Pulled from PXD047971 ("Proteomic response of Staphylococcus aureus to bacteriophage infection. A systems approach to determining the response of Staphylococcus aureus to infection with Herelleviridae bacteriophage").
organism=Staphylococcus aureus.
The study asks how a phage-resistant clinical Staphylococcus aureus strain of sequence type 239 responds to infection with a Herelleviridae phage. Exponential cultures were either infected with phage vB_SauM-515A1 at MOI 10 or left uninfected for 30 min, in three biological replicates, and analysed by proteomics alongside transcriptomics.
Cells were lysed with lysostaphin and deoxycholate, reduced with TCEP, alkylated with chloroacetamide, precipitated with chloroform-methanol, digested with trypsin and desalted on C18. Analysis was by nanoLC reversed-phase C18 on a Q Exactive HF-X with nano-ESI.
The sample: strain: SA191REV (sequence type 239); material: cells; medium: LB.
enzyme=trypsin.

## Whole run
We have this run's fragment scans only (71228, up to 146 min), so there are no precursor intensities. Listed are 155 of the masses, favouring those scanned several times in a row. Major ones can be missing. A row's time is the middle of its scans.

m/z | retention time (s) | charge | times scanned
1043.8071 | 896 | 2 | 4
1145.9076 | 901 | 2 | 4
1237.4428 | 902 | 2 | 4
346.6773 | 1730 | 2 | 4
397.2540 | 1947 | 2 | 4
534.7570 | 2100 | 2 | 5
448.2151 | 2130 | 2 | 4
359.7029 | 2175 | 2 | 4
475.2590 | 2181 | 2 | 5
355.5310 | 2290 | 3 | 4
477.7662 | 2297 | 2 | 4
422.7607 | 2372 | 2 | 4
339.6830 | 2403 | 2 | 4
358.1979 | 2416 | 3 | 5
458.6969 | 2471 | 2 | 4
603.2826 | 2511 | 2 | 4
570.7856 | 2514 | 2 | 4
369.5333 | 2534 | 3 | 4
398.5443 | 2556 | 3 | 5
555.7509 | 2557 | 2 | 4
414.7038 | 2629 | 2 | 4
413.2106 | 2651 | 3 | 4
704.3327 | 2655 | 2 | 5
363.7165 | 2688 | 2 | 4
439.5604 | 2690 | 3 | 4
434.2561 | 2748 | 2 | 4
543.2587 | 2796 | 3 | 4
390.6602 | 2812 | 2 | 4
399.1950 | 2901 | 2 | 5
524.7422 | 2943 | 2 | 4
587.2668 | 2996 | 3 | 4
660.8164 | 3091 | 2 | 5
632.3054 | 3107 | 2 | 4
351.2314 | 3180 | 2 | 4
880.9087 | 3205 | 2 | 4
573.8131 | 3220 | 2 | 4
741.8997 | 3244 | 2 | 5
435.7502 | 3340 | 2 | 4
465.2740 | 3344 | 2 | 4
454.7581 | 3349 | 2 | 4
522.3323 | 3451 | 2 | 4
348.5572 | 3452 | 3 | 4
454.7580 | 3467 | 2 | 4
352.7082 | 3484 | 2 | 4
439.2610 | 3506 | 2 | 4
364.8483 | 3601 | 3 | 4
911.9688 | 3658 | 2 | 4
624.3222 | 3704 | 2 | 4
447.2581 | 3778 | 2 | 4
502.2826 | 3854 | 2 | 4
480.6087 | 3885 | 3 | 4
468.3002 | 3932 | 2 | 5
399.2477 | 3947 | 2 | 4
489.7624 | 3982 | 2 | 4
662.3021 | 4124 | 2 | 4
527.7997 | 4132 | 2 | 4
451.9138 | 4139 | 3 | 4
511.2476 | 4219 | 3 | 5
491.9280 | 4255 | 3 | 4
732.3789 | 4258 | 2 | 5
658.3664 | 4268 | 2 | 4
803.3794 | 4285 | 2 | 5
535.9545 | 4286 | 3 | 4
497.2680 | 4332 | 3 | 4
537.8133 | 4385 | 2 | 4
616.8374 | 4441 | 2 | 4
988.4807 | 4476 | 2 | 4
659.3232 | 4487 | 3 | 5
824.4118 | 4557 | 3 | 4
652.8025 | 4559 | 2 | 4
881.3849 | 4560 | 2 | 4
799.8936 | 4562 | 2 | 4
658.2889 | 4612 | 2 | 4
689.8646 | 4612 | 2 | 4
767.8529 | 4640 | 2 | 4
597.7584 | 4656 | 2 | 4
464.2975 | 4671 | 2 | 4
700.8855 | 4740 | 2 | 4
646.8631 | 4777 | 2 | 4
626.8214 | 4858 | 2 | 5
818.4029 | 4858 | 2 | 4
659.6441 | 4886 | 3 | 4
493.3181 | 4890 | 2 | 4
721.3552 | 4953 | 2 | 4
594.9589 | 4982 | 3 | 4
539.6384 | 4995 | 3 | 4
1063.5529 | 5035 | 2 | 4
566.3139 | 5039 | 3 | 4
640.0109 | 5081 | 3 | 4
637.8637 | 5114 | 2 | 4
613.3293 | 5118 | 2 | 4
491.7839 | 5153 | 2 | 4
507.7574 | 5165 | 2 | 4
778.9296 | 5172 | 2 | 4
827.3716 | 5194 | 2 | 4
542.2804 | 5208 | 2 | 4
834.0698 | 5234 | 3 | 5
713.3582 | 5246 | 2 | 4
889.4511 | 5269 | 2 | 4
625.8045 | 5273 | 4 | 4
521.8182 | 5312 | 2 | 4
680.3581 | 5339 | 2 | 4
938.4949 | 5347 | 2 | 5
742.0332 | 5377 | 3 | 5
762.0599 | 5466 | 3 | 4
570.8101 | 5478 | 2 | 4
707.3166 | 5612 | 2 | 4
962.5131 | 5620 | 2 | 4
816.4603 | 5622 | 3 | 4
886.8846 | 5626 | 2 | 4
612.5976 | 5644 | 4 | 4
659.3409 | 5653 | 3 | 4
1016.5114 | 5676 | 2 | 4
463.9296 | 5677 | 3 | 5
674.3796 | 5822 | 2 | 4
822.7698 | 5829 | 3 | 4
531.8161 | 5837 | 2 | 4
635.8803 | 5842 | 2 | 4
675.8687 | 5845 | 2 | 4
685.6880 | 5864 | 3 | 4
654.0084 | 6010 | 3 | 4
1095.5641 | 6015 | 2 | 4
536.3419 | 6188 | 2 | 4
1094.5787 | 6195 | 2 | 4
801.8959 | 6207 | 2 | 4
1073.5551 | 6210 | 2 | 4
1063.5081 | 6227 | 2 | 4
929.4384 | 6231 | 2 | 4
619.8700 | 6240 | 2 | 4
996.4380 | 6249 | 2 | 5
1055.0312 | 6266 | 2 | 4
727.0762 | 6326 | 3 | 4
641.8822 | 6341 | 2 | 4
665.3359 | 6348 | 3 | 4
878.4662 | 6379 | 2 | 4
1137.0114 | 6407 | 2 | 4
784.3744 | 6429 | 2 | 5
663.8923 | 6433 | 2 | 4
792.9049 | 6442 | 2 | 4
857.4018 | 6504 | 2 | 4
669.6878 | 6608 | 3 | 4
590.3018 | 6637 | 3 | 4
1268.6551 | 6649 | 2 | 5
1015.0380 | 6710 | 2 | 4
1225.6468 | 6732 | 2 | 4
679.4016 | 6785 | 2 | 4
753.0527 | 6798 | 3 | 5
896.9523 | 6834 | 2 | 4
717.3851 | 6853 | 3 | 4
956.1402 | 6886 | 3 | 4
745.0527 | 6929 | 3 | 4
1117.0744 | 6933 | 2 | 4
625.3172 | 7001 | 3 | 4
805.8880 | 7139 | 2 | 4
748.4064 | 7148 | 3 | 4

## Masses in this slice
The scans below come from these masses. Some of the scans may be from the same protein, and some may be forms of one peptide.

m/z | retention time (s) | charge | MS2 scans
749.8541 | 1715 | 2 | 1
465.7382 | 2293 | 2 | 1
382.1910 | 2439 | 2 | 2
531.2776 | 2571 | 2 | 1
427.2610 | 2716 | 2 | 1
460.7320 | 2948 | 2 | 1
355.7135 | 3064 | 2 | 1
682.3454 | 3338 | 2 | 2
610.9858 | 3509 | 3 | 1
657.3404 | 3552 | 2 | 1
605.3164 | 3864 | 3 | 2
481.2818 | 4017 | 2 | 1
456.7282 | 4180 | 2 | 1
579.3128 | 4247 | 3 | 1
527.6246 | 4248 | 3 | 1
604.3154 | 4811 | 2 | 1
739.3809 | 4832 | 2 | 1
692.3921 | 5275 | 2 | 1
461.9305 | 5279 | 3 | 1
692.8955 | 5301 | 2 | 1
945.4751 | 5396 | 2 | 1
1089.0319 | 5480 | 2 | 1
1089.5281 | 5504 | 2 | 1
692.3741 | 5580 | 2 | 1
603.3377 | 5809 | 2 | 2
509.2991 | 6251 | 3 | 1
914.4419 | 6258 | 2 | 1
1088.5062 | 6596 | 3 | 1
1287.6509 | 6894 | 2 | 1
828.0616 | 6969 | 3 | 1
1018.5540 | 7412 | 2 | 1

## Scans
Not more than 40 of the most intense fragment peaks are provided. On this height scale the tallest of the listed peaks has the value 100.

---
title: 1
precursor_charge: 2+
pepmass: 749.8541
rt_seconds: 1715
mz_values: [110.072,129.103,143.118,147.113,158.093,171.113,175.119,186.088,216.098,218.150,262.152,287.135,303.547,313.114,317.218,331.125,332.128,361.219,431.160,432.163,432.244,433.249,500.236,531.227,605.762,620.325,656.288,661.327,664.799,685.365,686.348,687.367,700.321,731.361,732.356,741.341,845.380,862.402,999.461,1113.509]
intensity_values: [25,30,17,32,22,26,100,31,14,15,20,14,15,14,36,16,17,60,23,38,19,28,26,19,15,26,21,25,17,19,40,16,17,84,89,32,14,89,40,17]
Top candidate: VATNNHNSGQDVSR - 99%
Assigned peaks: 110.07 -> imm. H, 143.12 -> a2+, 158.09 -> y1-NH3+, 171.11 -> b2+, 175.12 -> y1+, 186.09 -> int GQ, 216.10 -> int TN, 262.15 -> y2+, 287.14 -> int ATN, 361.22 -> y3+, 500.24 -> y9++, 605.76 -> y11-NH3++, 656.29 -> y12-NH3++, 661.33 -> y6+, 664.80 -> y12++, 700.32 -> y13++, 741.34 -> p-NH3++, 845.38 -> y8-NH3+, 862.40 -> y8+, 999.46 -> y9+, 1113.51 -> y10+

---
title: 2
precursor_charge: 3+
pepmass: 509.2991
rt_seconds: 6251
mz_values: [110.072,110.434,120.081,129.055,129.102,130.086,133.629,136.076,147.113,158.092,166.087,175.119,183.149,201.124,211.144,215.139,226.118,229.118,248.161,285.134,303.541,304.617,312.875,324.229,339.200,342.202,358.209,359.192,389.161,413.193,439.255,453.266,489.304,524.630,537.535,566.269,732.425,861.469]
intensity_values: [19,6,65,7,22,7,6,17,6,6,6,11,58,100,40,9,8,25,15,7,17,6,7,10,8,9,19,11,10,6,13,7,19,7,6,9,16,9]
Top candidate: DILPILEGSVIQTK - 99%
Assigned peaks: 129.10 -> y1-H2O+, 130.09 -> y1-NH3+, 147.11 -> y1+, 201.12 -> a2+, 229.12 -> b2+, 248.16 -> y2+, 324.23 -> int ILP, 342.20 -> b3+, 358.21 -> y3-H2O+, 359.19 -> y3-NH3+, 439.26 -> b4+, 489.30 -> y4+, 732.43 -> y7+, 861.47 -> y8+

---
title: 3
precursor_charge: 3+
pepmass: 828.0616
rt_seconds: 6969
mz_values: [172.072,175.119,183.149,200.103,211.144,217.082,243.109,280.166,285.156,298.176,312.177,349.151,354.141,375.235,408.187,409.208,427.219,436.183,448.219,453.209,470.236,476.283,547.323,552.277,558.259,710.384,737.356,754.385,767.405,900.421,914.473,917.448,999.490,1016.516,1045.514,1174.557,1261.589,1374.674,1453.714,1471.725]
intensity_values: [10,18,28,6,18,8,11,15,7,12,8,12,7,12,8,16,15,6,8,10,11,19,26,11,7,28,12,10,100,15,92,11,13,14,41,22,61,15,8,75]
Top candidate: not identified

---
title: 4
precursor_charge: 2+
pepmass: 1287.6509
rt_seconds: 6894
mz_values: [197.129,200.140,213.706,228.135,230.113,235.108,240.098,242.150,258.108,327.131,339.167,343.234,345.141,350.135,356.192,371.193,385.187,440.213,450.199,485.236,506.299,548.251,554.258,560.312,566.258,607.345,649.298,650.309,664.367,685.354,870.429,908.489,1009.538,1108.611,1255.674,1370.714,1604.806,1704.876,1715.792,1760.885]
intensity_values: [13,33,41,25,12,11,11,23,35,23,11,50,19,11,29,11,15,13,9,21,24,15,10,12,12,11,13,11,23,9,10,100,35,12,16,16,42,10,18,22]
Top candidate: NIQESLQGVSFDFVTPFGTYPVK with an M+1 precursor - 99%
Assigned peaks: 197.13 -> int PV, 200.14 -> a2+, 228.14 -> b2+, 230.11 -> int QE-CO, 235.11 -> int SF, 240.10 -> int QE-H2O, 242.15 -> int IQ, 258.11 -> int QE, 327.13 -> int QES-H2O, 339.17 -> b3-NH3+, 343.23 -> y3+, 345.14 -> int QES, 350.14 -> int SFD, 356.19 -> b3+, 371.19 -> int IQE, 485.24 -> b4+, 506.30 -> y4+, 554.26 -> b5-H2O+, 566.26 -> int PFGTY, 607.35 -> y5+, 664.37 -> y6+, 685.35 -> b6+, 870.43 -> b8+, 908.49 -> y8+, 1009.54 -> y9+, 1108.61 -> y10+, 1255.67 -> y11+, 1370.71 -> y12+, 1604.81 -> y14+, 1760.89 -> y16+

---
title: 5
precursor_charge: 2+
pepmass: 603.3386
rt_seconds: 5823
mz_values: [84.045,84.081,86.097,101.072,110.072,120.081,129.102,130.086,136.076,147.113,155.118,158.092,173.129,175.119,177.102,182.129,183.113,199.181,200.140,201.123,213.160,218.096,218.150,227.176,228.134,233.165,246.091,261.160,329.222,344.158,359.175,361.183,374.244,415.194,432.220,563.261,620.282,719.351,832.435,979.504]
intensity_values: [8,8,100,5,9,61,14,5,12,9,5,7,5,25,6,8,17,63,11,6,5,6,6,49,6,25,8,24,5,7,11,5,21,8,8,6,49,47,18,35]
Top candidate: LIFLVGMAGER - 99%
Assigned peaks: 84.05 -> imm. E-H2O, 86.10 -> imm. L/I, 120.08 -> imm. F, 158.09 -> y1-NH3+, 175.12 -> y1+, 199.18 -> a2+, 213.16 -> int LV, 227.18 -> b2+, 233.17 -> int IF-CO, 261.16 -> int IF, 344.16 -> y3-NH3+, 359.18 -> int VGMA, 361.18 -> y3+, 374.24 -> b3+, 415.19 -> y4-NH3+, 432.22 -> y4+, 563.26 -> y5+, 620.28 -> y6+, 719.35 -> y7+, 832.44 -> y8+, 979.50 -> y9+

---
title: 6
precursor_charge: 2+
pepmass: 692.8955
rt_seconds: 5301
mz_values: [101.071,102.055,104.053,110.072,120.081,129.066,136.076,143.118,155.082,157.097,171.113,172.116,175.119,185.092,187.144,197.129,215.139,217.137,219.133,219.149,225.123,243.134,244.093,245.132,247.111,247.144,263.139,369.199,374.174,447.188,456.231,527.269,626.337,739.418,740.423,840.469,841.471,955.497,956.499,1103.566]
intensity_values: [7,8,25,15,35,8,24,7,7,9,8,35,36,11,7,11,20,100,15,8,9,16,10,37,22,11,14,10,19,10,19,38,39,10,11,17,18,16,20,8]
Top candidate: no peptide assigned

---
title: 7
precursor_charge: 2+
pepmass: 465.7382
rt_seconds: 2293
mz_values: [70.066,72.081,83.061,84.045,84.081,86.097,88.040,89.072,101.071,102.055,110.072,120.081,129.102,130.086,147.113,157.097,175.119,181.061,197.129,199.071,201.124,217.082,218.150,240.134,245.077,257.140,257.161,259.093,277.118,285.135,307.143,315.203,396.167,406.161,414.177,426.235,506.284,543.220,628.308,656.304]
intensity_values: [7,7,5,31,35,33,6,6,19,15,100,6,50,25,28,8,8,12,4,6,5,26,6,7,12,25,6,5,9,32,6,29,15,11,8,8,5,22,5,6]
Top candidate: HFEELQK - 99%
Assigned peaks: 84.05 -> imm. E-H2O, 84.08 -> imm. K-NH3, 86.10 -> imm. L/I, 101.07 -> imm. Q, 102.06 -> imm. E, 110.07 -> imm. H, 120.08 -> imm. F, 129.10 -> y1-H2O+, 130.09 -> y1-NH3+, 147.11 -> y1+, 257.14 -> a2+, 257.16 -> y2-H2O+, 259.09 -> int EE, 277.12 -> int FE, 285.14 -> b2+, 396.17 -> b3-H2O+, 406.16 -> int FEE, 414.18 -> b3+, 543.22 -> b4+, 628.31 -> a5+, 656.30 -> b5+

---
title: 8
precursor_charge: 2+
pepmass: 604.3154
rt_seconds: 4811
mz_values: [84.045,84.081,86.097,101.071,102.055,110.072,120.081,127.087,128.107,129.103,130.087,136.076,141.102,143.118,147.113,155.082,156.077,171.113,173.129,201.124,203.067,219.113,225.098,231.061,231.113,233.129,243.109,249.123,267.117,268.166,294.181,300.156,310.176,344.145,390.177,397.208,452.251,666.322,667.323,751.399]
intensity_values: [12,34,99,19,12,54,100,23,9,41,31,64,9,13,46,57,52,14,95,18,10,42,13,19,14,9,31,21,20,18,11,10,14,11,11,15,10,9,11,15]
Top candidate: DDLIGLEAAYK - 99%
Assigned peaks: 84.05 -> imm. E-H2O, 84.08 -> imm. K-NH3, 86.10 -> imm. L/I, 102.06 -> imm. E, 129.10 -> y1-H2O+, 130.09 -> y1-NH3+, 136.08 -> imm. Y, 147.11 -> y1+, 203.07 -> a2+, 231.06 -> b2+, 300.16 -> int GLE, 310.18 -> y2+, 344.15 -> b3+, 452.25 -> y4+, 751.40 -> y7+

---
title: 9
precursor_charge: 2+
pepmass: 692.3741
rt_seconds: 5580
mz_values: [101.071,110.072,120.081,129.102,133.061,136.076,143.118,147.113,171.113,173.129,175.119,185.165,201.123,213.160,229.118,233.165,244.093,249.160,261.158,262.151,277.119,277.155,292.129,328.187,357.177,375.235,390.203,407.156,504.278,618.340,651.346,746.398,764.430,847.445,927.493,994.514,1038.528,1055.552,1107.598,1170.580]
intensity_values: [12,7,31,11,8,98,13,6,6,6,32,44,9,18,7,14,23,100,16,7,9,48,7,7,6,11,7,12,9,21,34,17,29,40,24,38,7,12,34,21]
Top candidate: YILFTQGC[+57.0215]LLR - 95%
Assigned peaks: 101.07 -> imm. Q, 120.08 -> imm. F, 136.08 -> imm. Y, 175.12 -> y1+, 233.17 -> int LF-CO, 249.16 -> a2+, 261.16 -> int LF, 277.16 -> b2+, 618.34 -> y5+, 746.40 -> y6+, 847.45 -> y7+, 994.51 -> y8+, 1107.60 -> y9+
Probable second peptide in the scan: VLDQYIFELSR, 2+, precursor 691.87. Ions: 213.16 -> b2+, 262.15 -> y2+, 328.19 -> b3+, 375.24 -> y3+, 504.28 -> y4+, 651.35 -> y5+, 764.43 -> y6+, 927.49 -> y7+, 1055.55 -> y8+, 1170.58 -> y9+

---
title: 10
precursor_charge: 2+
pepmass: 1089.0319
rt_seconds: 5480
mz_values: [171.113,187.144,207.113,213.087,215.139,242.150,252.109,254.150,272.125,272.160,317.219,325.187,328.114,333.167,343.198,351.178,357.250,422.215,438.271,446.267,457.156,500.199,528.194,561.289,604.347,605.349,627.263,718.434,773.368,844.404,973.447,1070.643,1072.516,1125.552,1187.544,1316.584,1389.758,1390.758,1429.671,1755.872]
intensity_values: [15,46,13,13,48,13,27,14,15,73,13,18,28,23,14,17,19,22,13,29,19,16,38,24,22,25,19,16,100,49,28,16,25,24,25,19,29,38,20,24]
Top candidate: TLGIAYELEDVEAPDDEAVK - 95%
Assigned peaks: 171.11 -> int LG, 187.14 -> a2+, 213.09 -> int PD, 215.14 -> b2+, 242.15 -> int GIA, 254.15 -> b3-H2O+, 272.16 -> b3+, 317.22 -> y3+, 328.11 -> int PDD, 438.27 -> b5-H2O+, 457.16 -> int PDDE, 528.19 -> int PDDEA, 561.29 -> y5+, 627.26 -> int PDDEAV, 773.37 -> y7+, 844.40 -> y8+, 973.45 -> y9+, 1072.52 -> y10+, 1187.54 -> y11+, 1316.58 -> y12+, 1429.67 -> y13+

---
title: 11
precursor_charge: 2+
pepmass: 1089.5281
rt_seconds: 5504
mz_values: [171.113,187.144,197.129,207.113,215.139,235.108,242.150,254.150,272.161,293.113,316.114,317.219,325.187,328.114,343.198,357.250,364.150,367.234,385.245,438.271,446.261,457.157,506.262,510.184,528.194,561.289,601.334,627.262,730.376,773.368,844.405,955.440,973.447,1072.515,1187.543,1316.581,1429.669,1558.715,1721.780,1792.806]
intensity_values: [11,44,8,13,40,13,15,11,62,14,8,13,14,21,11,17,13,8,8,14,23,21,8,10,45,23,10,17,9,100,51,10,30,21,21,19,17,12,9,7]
Top candidate: TLGIAYELEDVEAPDDEAVK with an M+1 precursor - 99%
Assigned peaks: 171.11 -> int LG, 187.14 -> a2+, 197.13 -> b2-H2O+, 207.11 -> int AY-CO, 215.14 -> b2+, 235.11 -> int AY, 242.15 -> int GIA, 254.15 -> b3-H2O+, 272.16 -> b3+, 293.11 -> int YE, 316.11 -> int DEA, 317.22 -> y3+, 328.11 -> int PDD, 357.25 -> a4+, 364.15 -> int AYE, 367.23 -> b4-H2O+, 385.25 -> b4+, 438.27 -> b5-H2O+, 446.26 -> y4+, 457.16 -> int PDDE, 528.19 -> int PDDEA, 561.29 -> y5+, 601.33 -> b6-H2O+, 627.26 -> int PDDEAV, 730.38 -> b7-H2O+, 773.37 -> y7+, 844.41 -> y8+, 955.44 -> y9-H2O+, 973.45 -> y9+, 1072.52 -> y10+, 1187.54 -> y11+, 1316.58 -> y12+, 1429.67 -> y13+, 1558.72 -> y14+, 1721.78 -> y15+, 1792.81 -> y16+

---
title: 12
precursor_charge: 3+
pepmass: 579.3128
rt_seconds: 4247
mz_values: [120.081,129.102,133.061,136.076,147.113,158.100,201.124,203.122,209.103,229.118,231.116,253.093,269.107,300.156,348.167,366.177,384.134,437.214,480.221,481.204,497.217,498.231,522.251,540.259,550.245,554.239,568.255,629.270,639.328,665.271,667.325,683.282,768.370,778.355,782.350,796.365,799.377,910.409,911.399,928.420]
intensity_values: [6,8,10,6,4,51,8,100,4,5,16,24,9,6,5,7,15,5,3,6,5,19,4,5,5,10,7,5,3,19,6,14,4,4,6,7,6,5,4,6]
Top candidate: HAIDIAEPGDTVVLASK - 60%
Assigned peaks: 129.10 -> y1-H2O+, 147.11 -> y1+, 201.12 -> y4-NH3++, 209.10 -> b2+, 437.21 -> b4+

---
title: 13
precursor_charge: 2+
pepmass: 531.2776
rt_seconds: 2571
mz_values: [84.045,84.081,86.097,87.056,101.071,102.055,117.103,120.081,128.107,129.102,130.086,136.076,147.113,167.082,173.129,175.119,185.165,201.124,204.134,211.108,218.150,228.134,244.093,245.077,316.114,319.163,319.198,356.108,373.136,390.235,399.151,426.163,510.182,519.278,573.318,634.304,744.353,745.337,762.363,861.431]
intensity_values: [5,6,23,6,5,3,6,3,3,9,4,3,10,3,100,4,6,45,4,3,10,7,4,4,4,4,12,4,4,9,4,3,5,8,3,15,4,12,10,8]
Top candidate: SLVQDEATAK - 99%
Assigned peaks: 84.05 -> imm. E-H2O, 84.08 -> imm. K-NH3, 86.10 -> imm. L/I, 101.07 -> imm. Q, 102.06 -> imm. E, 129.10 -> y1-H2O+, 130.09 -> y1-NH3+, 147.11 -> y1+, 173.13 -> a2+, 201.12 -> b2+, 218.15 -> y2+, 228.13 -> int VQ, 244.09 -> int QD, 245.08 -> int DE, 316.11 -> int DEA, 319.20 -> y3+, 373.14 -> int QDE, 390.24 -> y4+, 519.28 -> y5+, 634.30 -> y6+, 744.35 -> y7-H2O+, 745.34 -> y7-NH3+, 762.36 -> y7+, 861.43 -> y8+

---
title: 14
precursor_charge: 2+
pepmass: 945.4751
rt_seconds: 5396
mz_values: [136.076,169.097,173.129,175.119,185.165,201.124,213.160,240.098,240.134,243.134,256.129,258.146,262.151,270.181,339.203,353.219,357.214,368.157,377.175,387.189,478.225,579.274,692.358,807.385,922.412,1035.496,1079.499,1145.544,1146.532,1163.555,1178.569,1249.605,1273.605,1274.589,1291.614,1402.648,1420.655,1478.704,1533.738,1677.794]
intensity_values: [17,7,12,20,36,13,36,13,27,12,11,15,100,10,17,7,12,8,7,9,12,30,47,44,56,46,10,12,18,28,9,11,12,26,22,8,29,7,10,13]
Top candidate: VLGSLEQQIDDITTDSR - 99%
Assigned peaks: 173.13 -> int SL-CO, 175.12 -> y1+, 185.17 -> a2+, 201.12 -> int SL, 213.16 -> b2+, 240.13 -> int LGS-H2O, 243.13 -> int LE, 258.15 -> int LGS, 262.15 -> y2+, 270.18 -> b3+, 339.20 -> b4-H2O+, 357.21 -> b4+, 377.18 -> y3+, 387.19 -> int GSLE, 478.23 -> y4+, 579.27 -> y5+, 692.36 -> y6+, 807.39 -> y7+, 922.41 -> y8+, 1035.50 -> y9+, 1145.54 -> y10-H2O+, 1146.53 -> y10-NH3+, 1163.56 -> y10+, 1273.61 -> y11-H2O+, 1274.59 -> y11-NH3+, 1291.61 -> y11+, 1402.65 -> y12-H2O+, 1420.66 -> y12+, 1533.74 -> y13+, 1677.79 -> y15+

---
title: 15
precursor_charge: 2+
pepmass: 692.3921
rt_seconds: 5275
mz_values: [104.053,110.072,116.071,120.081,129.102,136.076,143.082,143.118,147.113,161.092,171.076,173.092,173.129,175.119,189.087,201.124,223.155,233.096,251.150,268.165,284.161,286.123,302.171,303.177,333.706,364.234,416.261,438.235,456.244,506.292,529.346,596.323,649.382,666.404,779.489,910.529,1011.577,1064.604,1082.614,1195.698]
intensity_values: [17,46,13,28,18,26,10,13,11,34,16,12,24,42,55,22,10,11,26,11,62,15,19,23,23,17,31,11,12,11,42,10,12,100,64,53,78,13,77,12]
Top candidate: TSIATMIHLIQR - 99%
Assigned peaks: 104.05 -> imm. M, 110.07 -> imm. H, 161.09 -> a2+, 171.08 -> b2-H2O+, 173.09 -> int AT, 173.13 -> int SI-CO, 175.12 -> y1+, 189.09 -> b2+, 201.12 -> int SI, 223.16 -> int IH-CO, 233.10 -> int TM, 251.15 -> int IH, 284.16 -> b3-H2O+, 302.17 -> b3+, 303.18 -> y2+, 364.23 -> int IHL, 416.26 -> y3+, 456.24 -> b5-H2O+, 506.29 -> y8++, 529.35 -> y4+, 649.38 -> y5-NH3+, 666.40 -> y5+, 779.49 -> y6+, 910.53 -> y7+, 1011.58 -> y8+, 1064.60 -> y9-H2O+, 1082.61 -> y9+, 1195.70 -> y10+

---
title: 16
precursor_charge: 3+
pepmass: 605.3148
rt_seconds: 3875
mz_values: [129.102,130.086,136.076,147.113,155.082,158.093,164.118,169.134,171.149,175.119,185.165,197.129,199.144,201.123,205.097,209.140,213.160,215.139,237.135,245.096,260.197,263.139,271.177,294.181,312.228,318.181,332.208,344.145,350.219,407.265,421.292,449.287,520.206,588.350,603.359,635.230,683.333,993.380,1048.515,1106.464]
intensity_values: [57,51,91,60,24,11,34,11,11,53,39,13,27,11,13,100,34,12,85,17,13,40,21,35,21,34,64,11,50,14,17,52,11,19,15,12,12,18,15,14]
Top candidate: HVLVPGYSDDKDDLIK - 90%
Assigned peaks: 129.10 -> y1-H2O+, 130.09 -> y1-NH3+, 136.08 -> imm. Y, 147.11 -> y1+, 155.08 -> int PG, 169.13 -> int VP-CO, 185.17 -> int VL-CO, 197.13 -> int VP, 209.14 -> a2+, 213.16 -> int VL, 237.14 -> b2+, 260.20 -> y2+, 312.23 -> int VLV, 332.21 -> b3-H2O+, 344.15 -> int DDL, 350.22 -> b3+, 421.29 -> a4+, 449.29 -> b4+, 520.21 -> int PGYSD, 603.36 -> b6+, 635.23 -> int PGYSDD, 683.33 -> y12++, 1048.52 -> y9+

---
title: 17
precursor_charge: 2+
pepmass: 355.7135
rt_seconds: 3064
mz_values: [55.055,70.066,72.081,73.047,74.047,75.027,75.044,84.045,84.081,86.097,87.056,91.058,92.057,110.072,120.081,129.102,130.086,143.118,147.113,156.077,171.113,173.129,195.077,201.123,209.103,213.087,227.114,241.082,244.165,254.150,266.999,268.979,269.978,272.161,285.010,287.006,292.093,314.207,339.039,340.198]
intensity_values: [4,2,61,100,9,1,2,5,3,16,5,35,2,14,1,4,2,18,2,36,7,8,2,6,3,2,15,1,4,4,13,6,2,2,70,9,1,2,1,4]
Top candidate: VASILAH - 85%
Assigned peaks: 72.08 -> imm. V, 86.10 -> imm. L/I, 110.07 -> imm. H, 143.12 -> a2+, 156.08 -> y1+, 171.11 -> b2+, 209.10 -> y2-H2O+, 227.11 -> y2+, 254.15 -> int ASI-H2O, 272.16 -> int ASI, 314.21 -> int SIL, 340.20 -> y3+

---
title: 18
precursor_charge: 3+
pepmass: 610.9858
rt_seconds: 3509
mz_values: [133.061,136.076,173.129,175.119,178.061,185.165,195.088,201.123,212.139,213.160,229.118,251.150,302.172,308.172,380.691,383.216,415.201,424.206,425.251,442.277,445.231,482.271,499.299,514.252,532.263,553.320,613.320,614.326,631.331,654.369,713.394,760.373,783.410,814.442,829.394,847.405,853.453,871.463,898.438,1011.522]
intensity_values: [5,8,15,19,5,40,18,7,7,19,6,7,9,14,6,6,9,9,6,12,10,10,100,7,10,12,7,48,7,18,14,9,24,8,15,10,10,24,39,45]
Top candidate: GHLHSVESLGTVDGPGLR - 99%
Assigned peaks: 173.13 -> int SL-CO, 175.12 -> y1+, 195.09 -> b2+, 201.12 -> int SL, 229.12 -> int VE, 251.15 -> int HL, 308.17 -> b3+, 380.69 -> b7++, 415.20 -> b8-H2O++, 424.21 -> b8++, 425.25 -> y4-NH3+, 442.28 -> y4+, 445.23 -> b4+, 482.27 -> y5-NH3+, 499.30 -> y5+, 514.25 -> b5-H2O+, 532.26 -> b5+, 613.32 -> b6-H2O+, 614.33 -> y6+, 631.33 -> b6+, 713.39 -> y7+, 760.37 -> b7+, 814.44 -> y8+, 829.39 -> b8-H2O+, 847.41 -> b8+, 853.45 -> y9-H2O+, 871.46 -> y9+

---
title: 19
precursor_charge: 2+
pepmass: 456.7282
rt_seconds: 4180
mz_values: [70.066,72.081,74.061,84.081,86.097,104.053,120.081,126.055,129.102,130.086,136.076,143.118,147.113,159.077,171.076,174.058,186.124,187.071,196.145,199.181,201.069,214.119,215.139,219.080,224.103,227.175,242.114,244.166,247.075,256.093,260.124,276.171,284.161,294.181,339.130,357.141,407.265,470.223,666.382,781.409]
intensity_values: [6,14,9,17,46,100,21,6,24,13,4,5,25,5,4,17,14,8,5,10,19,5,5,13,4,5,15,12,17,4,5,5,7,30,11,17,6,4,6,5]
Top candidate: MDASTLFK - 99%
Assigned peaks: 74.06 -> imm. T, 84.08 -> imm. K-NH3, 86.10 -> imm. L/I, 104.05 -> imm. M, 120.08 -> imm. F, 129.10 -> y1-H2O+, 130.09 -> y1-NH3+, 147.11 -> y1+, 159.08 -> int AS, 187.07 -> int DA, 215.14 -> int TL, 219.08 -> a2+, 242.11 -> int AST-H2O, 247.08 -> b2+, 260.12 -> int AST, 276.17 -> y2-H2O+, 294.18 -> y2+, 407.27 -> y3+, 666.38 -> y6+, 781.41 -> y7+

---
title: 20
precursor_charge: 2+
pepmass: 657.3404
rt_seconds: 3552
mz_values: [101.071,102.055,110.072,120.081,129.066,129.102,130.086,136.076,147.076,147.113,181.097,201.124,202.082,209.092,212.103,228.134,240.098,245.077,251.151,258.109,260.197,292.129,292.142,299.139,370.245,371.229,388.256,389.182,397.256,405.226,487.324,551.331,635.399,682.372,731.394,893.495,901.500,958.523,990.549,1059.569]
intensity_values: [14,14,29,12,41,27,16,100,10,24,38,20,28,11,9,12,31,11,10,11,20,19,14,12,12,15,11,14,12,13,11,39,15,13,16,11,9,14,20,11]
Top candidate: EPYQIMPGHIK with an M+1 precursor - 98%
Assigned peaks: 101.07 -> imm. Q, 102.06 -> a1+, 110.07 -> imm. H, 129.10 -> y1-H2O+, 130.09 -> y1-NH3+, 136.08 -> imm. Y, 147.11 -> y1+, 209.09 -> b2-H2O+, 260.20 -> y2+, 292.14 -> int PGH, 389.18 -> int PYQ, 397.26 -> y3+, 405.23 -> int PGHI, 551.33 -> y5+, 682.37 -> y6+

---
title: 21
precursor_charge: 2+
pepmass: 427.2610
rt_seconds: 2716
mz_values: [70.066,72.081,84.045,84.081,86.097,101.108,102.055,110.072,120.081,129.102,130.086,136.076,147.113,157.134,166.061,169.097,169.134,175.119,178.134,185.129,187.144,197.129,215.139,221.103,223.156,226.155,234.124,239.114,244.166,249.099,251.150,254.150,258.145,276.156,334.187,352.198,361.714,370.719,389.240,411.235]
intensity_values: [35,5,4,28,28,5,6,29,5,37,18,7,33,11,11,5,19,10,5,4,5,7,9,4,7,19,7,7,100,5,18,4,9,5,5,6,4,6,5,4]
Top candidate: LHTILEK - 99%
Assigned peaks: 84.05 -> imm. E-H2O, 84.08 -> imm. K-NH3, 86.10 -> imm. L/I, 101.11 -> imm. K, 102.06 -> imm. E, 110.07 -> imm. H, 129.10 -> y1-H2O+, 130.09 -> y1-NH3+, 147.11 -> y1+, 223.16 -> a2+, 251.15 -> b2+, 258.15 -> y2-H2O+, 276.16 -> y2+, 334.19 -> b3-H2O+, 352.20 -> b3+, 361.71 -> y6-H2O++, 370.72 -> y6++, 389.24 -> y3+

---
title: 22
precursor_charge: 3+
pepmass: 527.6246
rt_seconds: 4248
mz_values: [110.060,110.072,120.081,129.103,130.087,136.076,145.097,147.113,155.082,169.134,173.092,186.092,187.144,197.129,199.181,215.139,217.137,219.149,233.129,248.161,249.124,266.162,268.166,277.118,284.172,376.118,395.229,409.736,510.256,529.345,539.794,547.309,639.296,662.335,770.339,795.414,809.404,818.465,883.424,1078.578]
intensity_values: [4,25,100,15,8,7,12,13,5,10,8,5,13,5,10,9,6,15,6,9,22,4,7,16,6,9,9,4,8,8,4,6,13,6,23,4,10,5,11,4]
Top candidate: FEILPYHQLGVHK - 90%
Assigned peaks: 110.07 -> imm. H, 120.08 -> imm. F, 129.10 -> y1-H2O+, 130.09 -> y1-NH3+, 136.08 -> imm. Y, 147.11 -> y1+, 249.12 -> a2+, 266.16 -> y2-H2O+, 277.12 -> b2+, 284.17 -> y2+, 409.74 -> y7++, 539.79 -> y9++, 818.47 -> y7+, 1078.58 -> y9+
Probable second peptide in the scan: ATLMEDFTK, 2+, precursor 528.26. Ions: 173.09 -> b2+, 248.16 -> y2+, 395.23 -> y3+, 510.26 -> y4+, 639.30 -> y5+, 770.34 -> y6+, 883.42 -> y7+

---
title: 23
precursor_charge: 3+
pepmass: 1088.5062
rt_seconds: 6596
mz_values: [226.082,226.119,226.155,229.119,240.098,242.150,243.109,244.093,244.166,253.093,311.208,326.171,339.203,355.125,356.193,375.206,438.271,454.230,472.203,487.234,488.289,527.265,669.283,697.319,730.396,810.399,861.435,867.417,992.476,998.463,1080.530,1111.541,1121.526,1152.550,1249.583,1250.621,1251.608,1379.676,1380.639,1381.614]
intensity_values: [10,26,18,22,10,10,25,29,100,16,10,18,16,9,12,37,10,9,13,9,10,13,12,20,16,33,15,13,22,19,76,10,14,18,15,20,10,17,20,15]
Top candidate: VEQDPGALGMLGTNQNQQMQEMMNQLMPK with an M+2 precursor - 90%
Assigned peaks: 226.12 -> int PGA, 226.16 -> y2-H2O+, 229.12 -> b2+, 242.15 -> int QL, 243.11 -> int NQ, 244.09 -> int QD, 244.17 -> y2+, 339.20 -> int PGAL, 356.19 -> int NQL, 375.21 -> y3+, 472.20 -> b4+, 487.23 -> int MNQL, 488.29 -> y4+, 527.27 -> int PGALGM, 697.32 -> b7+, 730.40 -> y6+, 810.40 -> b8+, 861.44 -> y7+, 867.42 -> b9+, 992.48 -> y8+, 998.46 -> b10+, 1111.54 -> b11+, 1121.53 -> y9+, 1249.58 -> y10+, 1251.61 -> b13-H2O+, 1380.64 -> y11+

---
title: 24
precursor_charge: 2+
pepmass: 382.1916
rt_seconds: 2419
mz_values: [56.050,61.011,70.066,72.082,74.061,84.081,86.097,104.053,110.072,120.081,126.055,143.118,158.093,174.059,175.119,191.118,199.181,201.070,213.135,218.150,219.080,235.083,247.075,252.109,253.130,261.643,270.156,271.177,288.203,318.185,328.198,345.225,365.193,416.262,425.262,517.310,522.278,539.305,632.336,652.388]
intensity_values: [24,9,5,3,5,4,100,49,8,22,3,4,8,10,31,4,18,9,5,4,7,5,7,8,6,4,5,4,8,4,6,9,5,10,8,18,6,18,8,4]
Top candidate: MDTAGIR - 99%
Assigned peaks: 74.06 -> imm. T, 86.10 -> imm. L/I, 104.05 -> imm. M, 158.09 -> y1-NH3+, 175.12 -> y1+, 219.08 -> a2+, 247.08 -> b2+, 271.18 -> y2-NH3+, 288.20 -> y2+, 328.20 -> y3-NH3+, 345.23 -> y3+, 416.26 -> y4+, 517.31 -> y5+, 632.34 -> y6+

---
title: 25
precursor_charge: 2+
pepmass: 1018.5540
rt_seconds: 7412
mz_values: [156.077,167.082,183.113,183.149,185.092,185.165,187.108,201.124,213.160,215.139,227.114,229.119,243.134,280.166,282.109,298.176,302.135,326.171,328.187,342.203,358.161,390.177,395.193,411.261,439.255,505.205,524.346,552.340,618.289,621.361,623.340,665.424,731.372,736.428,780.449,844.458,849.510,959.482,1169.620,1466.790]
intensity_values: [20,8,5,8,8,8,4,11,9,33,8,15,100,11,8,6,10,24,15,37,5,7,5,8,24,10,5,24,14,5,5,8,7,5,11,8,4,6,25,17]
Top candidate: LEVLDPSLPIDLIIDYAH - 99%
Assigned peaks: 156.08 -> y1+, 167.08 -> int PS-H2O, 183.11 -> int SL-H2O, 185.09 -> int PS, 185.17 -> int VL-CO, 201.12 -> int SL, 213.16 -> int VL, 215.14 -> a2+, 227.11 -> y2+, 229.12 -> int EV, 243.13 -> b2+, 280.17 -> int PSL-H2O, 298.18 -> int PSL, 326.17 -> int LDP, 328.19 -> int VLD, 342.20 -> b3+, 390.18 -> y3+, 411.26 -> int SLPI, 439.26 -> int LPID, 505.21 -> y4+, 552.34 -> int PIDLI, 618.29 -> y5+, 623.34 -> int PSLPID, 665.42 -> int PIDLII, 731.37 -> y6+, 844.46 -> y7+, 959.48 -> y8+, 1169.62 -> y10+, 1466.79 -> y13+

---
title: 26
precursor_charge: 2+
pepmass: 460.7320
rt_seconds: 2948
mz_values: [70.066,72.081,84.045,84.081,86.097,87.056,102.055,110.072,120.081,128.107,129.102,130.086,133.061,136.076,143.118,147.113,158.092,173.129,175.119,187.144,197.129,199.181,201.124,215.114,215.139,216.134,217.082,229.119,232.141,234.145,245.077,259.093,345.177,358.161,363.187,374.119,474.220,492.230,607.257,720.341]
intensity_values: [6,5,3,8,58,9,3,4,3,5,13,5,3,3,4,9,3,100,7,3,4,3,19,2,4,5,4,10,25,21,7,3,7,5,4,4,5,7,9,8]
Top candidate: SLLDEESK - 99%
Assigned peaks: 84.05 -> imm. E-H2O, 84.08 -> imm. K-NH3, 86.10 -> imm. L/I, 102.06 -> imm. E, 129.10 -> y1-H2O+, 130.09 -> y1-NH3+, 147.11 -> y1+, 173.13 -> a2+, 201.12 -> b2+, 216.13 -> y2-H2O+, 217.08 -> int ES, 229.12 -> int LD, 234.15 -> y2+, 245.08 -> int DE, 259.09 -> int EE, 345.18 -> y3-H2O+, 358.16 -> int LDE, 363.19 -> y3+, 374.12 -> int DEE, 474.22 -> y4-H2O+, 492.23 -> y4+, 607.26 -> y5+, 720.34 -> y6+

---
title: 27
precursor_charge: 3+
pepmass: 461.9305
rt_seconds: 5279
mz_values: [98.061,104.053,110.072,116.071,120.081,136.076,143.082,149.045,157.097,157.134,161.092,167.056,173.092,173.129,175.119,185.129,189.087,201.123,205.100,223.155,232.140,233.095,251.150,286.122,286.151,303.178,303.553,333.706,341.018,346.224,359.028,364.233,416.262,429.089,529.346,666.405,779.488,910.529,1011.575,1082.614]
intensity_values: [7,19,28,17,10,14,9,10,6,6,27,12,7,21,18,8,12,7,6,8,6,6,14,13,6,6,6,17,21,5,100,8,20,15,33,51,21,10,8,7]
Same neutral mass as scan 15, at another charge and at about the same time. Recurring here: scan 15's y2+, y3+, y4+, y5+, y6+, y7+, y8+ and y9+.
Top candidate: TSIATMIHLIQR - 99%
Assigned peaks: 104.05 -> imm. M, 110.07 -> imm. H, 157.13 -> int IA-CO, 161.09 -> a2+, 173.09 -> int AT, 173.13 -> int SI-CO, 175.12 -> y1+, 185.13 -> int IA, 189.09 -> b2+, 201.12 -> int SI, 205.10 -> int TM-CO, 223.16 -> int IH-CO, 233.10 -> int TM, 251.15 -> int IH, 286.15 -> y2-NH3+, 303.18 -> y2+, 333.71 -> y5++, 364.23 -> int IHL, 416.26 -> y3+, 529.35 -> y4+, 666.41 -> y5+, 779.49 -> y6+, 910.53 -> y7+, 1011.58 -> y8+, 1082.61 -> y9+

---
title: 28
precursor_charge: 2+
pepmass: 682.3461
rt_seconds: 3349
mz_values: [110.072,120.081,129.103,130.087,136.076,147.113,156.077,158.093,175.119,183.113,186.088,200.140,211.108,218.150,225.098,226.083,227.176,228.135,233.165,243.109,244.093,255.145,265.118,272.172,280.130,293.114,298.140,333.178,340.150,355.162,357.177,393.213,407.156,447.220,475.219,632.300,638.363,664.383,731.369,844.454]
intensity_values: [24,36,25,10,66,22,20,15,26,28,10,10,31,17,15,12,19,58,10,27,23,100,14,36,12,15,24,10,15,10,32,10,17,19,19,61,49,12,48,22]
Top candidate: LNEYIVGQNDAK - 99%
Assigned peaks: 129.10 -> y1-H2O+, 130.09 -> y1-NH3+, 136.08 -> imm. Y, 147.11 -> y1+, 158.09 -> int GQ-CO, 186.09 -> int GQ, 200.14 -> a2+, 211.11 -> b2-NH3+, 218.15 -> y2+, 226.08 -> int NE-H2O, 228.14 -> b2+, 243.11 -> int QN, 244.09 -> int NE, 265.12 -> int EY-CO, 293.11 -> int EY, 333.18 -> y3+, 340.15 -> b3-NH3+, 357.18 -> b3+, 407.16 -> int NEY, 447.22 -> y4+, 632.30 -> y6+, 731.37 -> y7+, 844.45 -> y8+

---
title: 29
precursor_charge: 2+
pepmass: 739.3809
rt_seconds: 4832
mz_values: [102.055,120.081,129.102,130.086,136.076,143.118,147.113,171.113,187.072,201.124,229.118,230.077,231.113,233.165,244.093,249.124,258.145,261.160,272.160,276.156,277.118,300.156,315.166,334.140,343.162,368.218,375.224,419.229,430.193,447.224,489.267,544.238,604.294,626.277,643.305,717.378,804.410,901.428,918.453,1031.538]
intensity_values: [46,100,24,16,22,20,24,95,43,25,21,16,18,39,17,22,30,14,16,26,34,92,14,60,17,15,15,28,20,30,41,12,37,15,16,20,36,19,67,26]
Top candidate: LGEFINSLDNVEK - 99%
Assigned peaks: 102.06 -> imm. E, 120.08 -> imm. F, 129.10 -> y1-H2O+, 130.09 -> y1-NH3+, 143.12 -> a2+, 147.11 -> y1+, 171.11 -> b2+, 187.07 -> int GE, 201.12 -> int SL, 229.12 -> int LD, 230.08 -> int DN, 233.17 -> int FI-CO, 249.12 -> int EF-CO, 258.15 -> y2-H2O+, 261.16 -> int FI, 272.16 -> a3+, 276.16 -> y2+, 277.12 -> int EF, 300.16 -> b3+, 315.17 -> int INS, 334.14 -> int GEF, 343.16 -> int LDN, 375.22 -> y3+, 419.23 -> a4+, 430.19 -> int NSLD, 447.22 -> b4+, 489.27 -> y4+, 604.29 -> y5+, 717.38 -> y6+, 804.41 -> y7+, 901.43 -> y8-NH3+, 918.45 -> y8+, 1031.54 -> y9+

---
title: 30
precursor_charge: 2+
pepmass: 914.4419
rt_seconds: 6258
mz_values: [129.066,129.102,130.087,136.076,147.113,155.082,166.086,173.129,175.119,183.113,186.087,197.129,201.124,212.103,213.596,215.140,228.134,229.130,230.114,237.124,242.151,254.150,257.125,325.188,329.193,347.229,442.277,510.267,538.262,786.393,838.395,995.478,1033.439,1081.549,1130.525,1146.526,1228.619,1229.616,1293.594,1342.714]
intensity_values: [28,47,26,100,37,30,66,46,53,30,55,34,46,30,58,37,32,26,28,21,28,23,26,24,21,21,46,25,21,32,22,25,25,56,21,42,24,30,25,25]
Top candidate: YGTVNTEHMLFIGAGAF - 85%
Assigned peaks: 136.08 -> imm. Y, 166.09 -> y1+, 186.09 -> int GAG, 237.12 -> y2+, 242.15 -> int IGA, 257.13 -> int GAGA, 1033.44 -> b9+, 1146.53 -> b10+, 1293.59 -> b11+

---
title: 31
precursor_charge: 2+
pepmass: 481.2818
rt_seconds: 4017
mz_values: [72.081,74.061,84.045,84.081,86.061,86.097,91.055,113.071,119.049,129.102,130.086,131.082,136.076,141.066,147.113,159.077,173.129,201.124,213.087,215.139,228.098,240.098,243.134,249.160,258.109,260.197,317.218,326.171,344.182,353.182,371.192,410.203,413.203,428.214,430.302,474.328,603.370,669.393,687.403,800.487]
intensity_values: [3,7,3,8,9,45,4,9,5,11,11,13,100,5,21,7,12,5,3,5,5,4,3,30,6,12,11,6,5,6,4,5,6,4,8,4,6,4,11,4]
Top candidate: GTSLETIIK - 99%
Assigned peaks: 74.06 -> imm. T, 84.05 -> imm. E-H2O, 84.08 -> imm. K-NH3, 86.10 -> imm. L/I, 129.10 -> y1-H2O+, 130.09 -> y1-NH3+, 131.08 -> a2+, 141.07 -> b2-H2O+, 147.11 -> y1+, 159.08 -> b2+, 228.10 -> b3-H2O+, 260.20 -> y2+, 326.17 -> int LET-H2O, 344.18 -> int LET, 474.33 -> y4+, 603.37 -> y5+

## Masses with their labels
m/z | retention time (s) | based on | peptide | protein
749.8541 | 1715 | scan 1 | VATNNHNSGQDVSR | hslU
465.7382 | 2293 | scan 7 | HFEELQK | pflA
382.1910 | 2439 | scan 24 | MDTAGIR | hslU
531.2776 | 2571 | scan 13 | SLVQDEATAK | hslU
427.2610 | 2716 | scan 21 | LHTILEK | hslU
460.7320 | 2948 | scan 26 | SLLDEESK | hslU
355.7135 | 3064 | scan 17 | VASILAH | murE
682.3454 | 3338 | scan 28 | LNEYIVGQNDAK | hslU
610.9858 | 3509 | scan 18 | GHLHSVESLGTVDGPGLR | pflA
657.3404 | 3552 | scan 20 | EPYQIMPGHIK with an M+1 precursor | murE
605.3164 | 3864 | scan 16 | HVLVPGYSDDKDDLIK | pflA
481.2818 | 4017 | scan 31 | GTSLETIIK | murE
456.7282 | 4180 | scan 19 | MDASTLFK | murE
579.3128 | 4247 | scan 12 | HAIDIAEPGDTVVLASK (uncertain) | murE, if the peptide is right
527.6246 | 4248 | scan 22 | FEILPYHQLGVHK | pflA
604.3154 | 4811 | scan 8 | DDLIGLEAAYK | murE
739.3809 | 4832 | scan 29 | LGEFINSLDNVEK | pflA
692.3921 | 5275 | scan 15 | TSIATMIHLIQR | murE
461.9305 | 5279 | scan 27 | TSIATMIHLIQR | murE
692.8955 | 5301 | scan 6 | unknown | -
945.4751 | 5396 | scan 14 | VLGSLEQQIDDITTDSR | murE
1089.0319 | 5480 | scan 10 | TLGIAYELEDVEAPDDEAVK | pflA
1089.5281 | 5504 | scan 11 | TLGIAYELEDVEAPDDEAVK with an M+1 precursor | pflA
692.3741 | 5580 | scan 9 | YILFTQGC[+57.0215]LLR | pflA
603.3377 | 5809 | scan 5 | LIFLVGMAGER | murE
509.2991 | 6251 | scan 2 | DILPILEGSVIQTK | hslU
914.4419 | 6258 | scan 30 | YGTVNTEHMLFIGAGAF | hslU
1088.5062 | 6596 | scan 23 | VEQDPGALGMLGTNQNQQMQEMMNQLMPK with an M+2 precursor | hslU
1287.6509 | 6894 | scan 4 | NIQESLQGVSFDFVTPFGTYPVK with an M+1 precursor | murE
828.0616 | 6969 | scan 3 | unknown | -
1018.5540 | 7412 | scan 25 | LEVLDPSLPIDLIIDYAH | murE

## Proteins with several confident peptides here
- Scans 1, 2, 13, 21, 23, 24, 26, 28 and 30: 9 peptides of ATP-dependent protease ATPase subunit HslU (hslU, P63796). These scans cover residues 1-7, 17-28, 42-49, 121-130, 205-233, 285-298, 304-334 and 419-425 of its 467 residues.
- Scans 4, 5, 8, 14, 15, 17, 19, 20, 25, 27 and 31: 10 peptides of UDP-N-acetylmuramoyl-L-alanyl-D-glutamate--L-lysine ligase (murE, P65479). These scans cover residues 1-8, 15-31, 87-93, 115-126, 271-293, 316-324, 336-353, 373-383, 460-470 and 475-485 of its 494 residues. Scan 12 may belong here too.
- Scans 7, 9, 10, 11, 16, 18, 22 and 29: 7 peptides of Pyruvate formate-lyase-activating enzyme (pflA, Q99WZ6). These scans cover residues 4-32, 120-126, 172-213 and 216-235 of its 251 residues.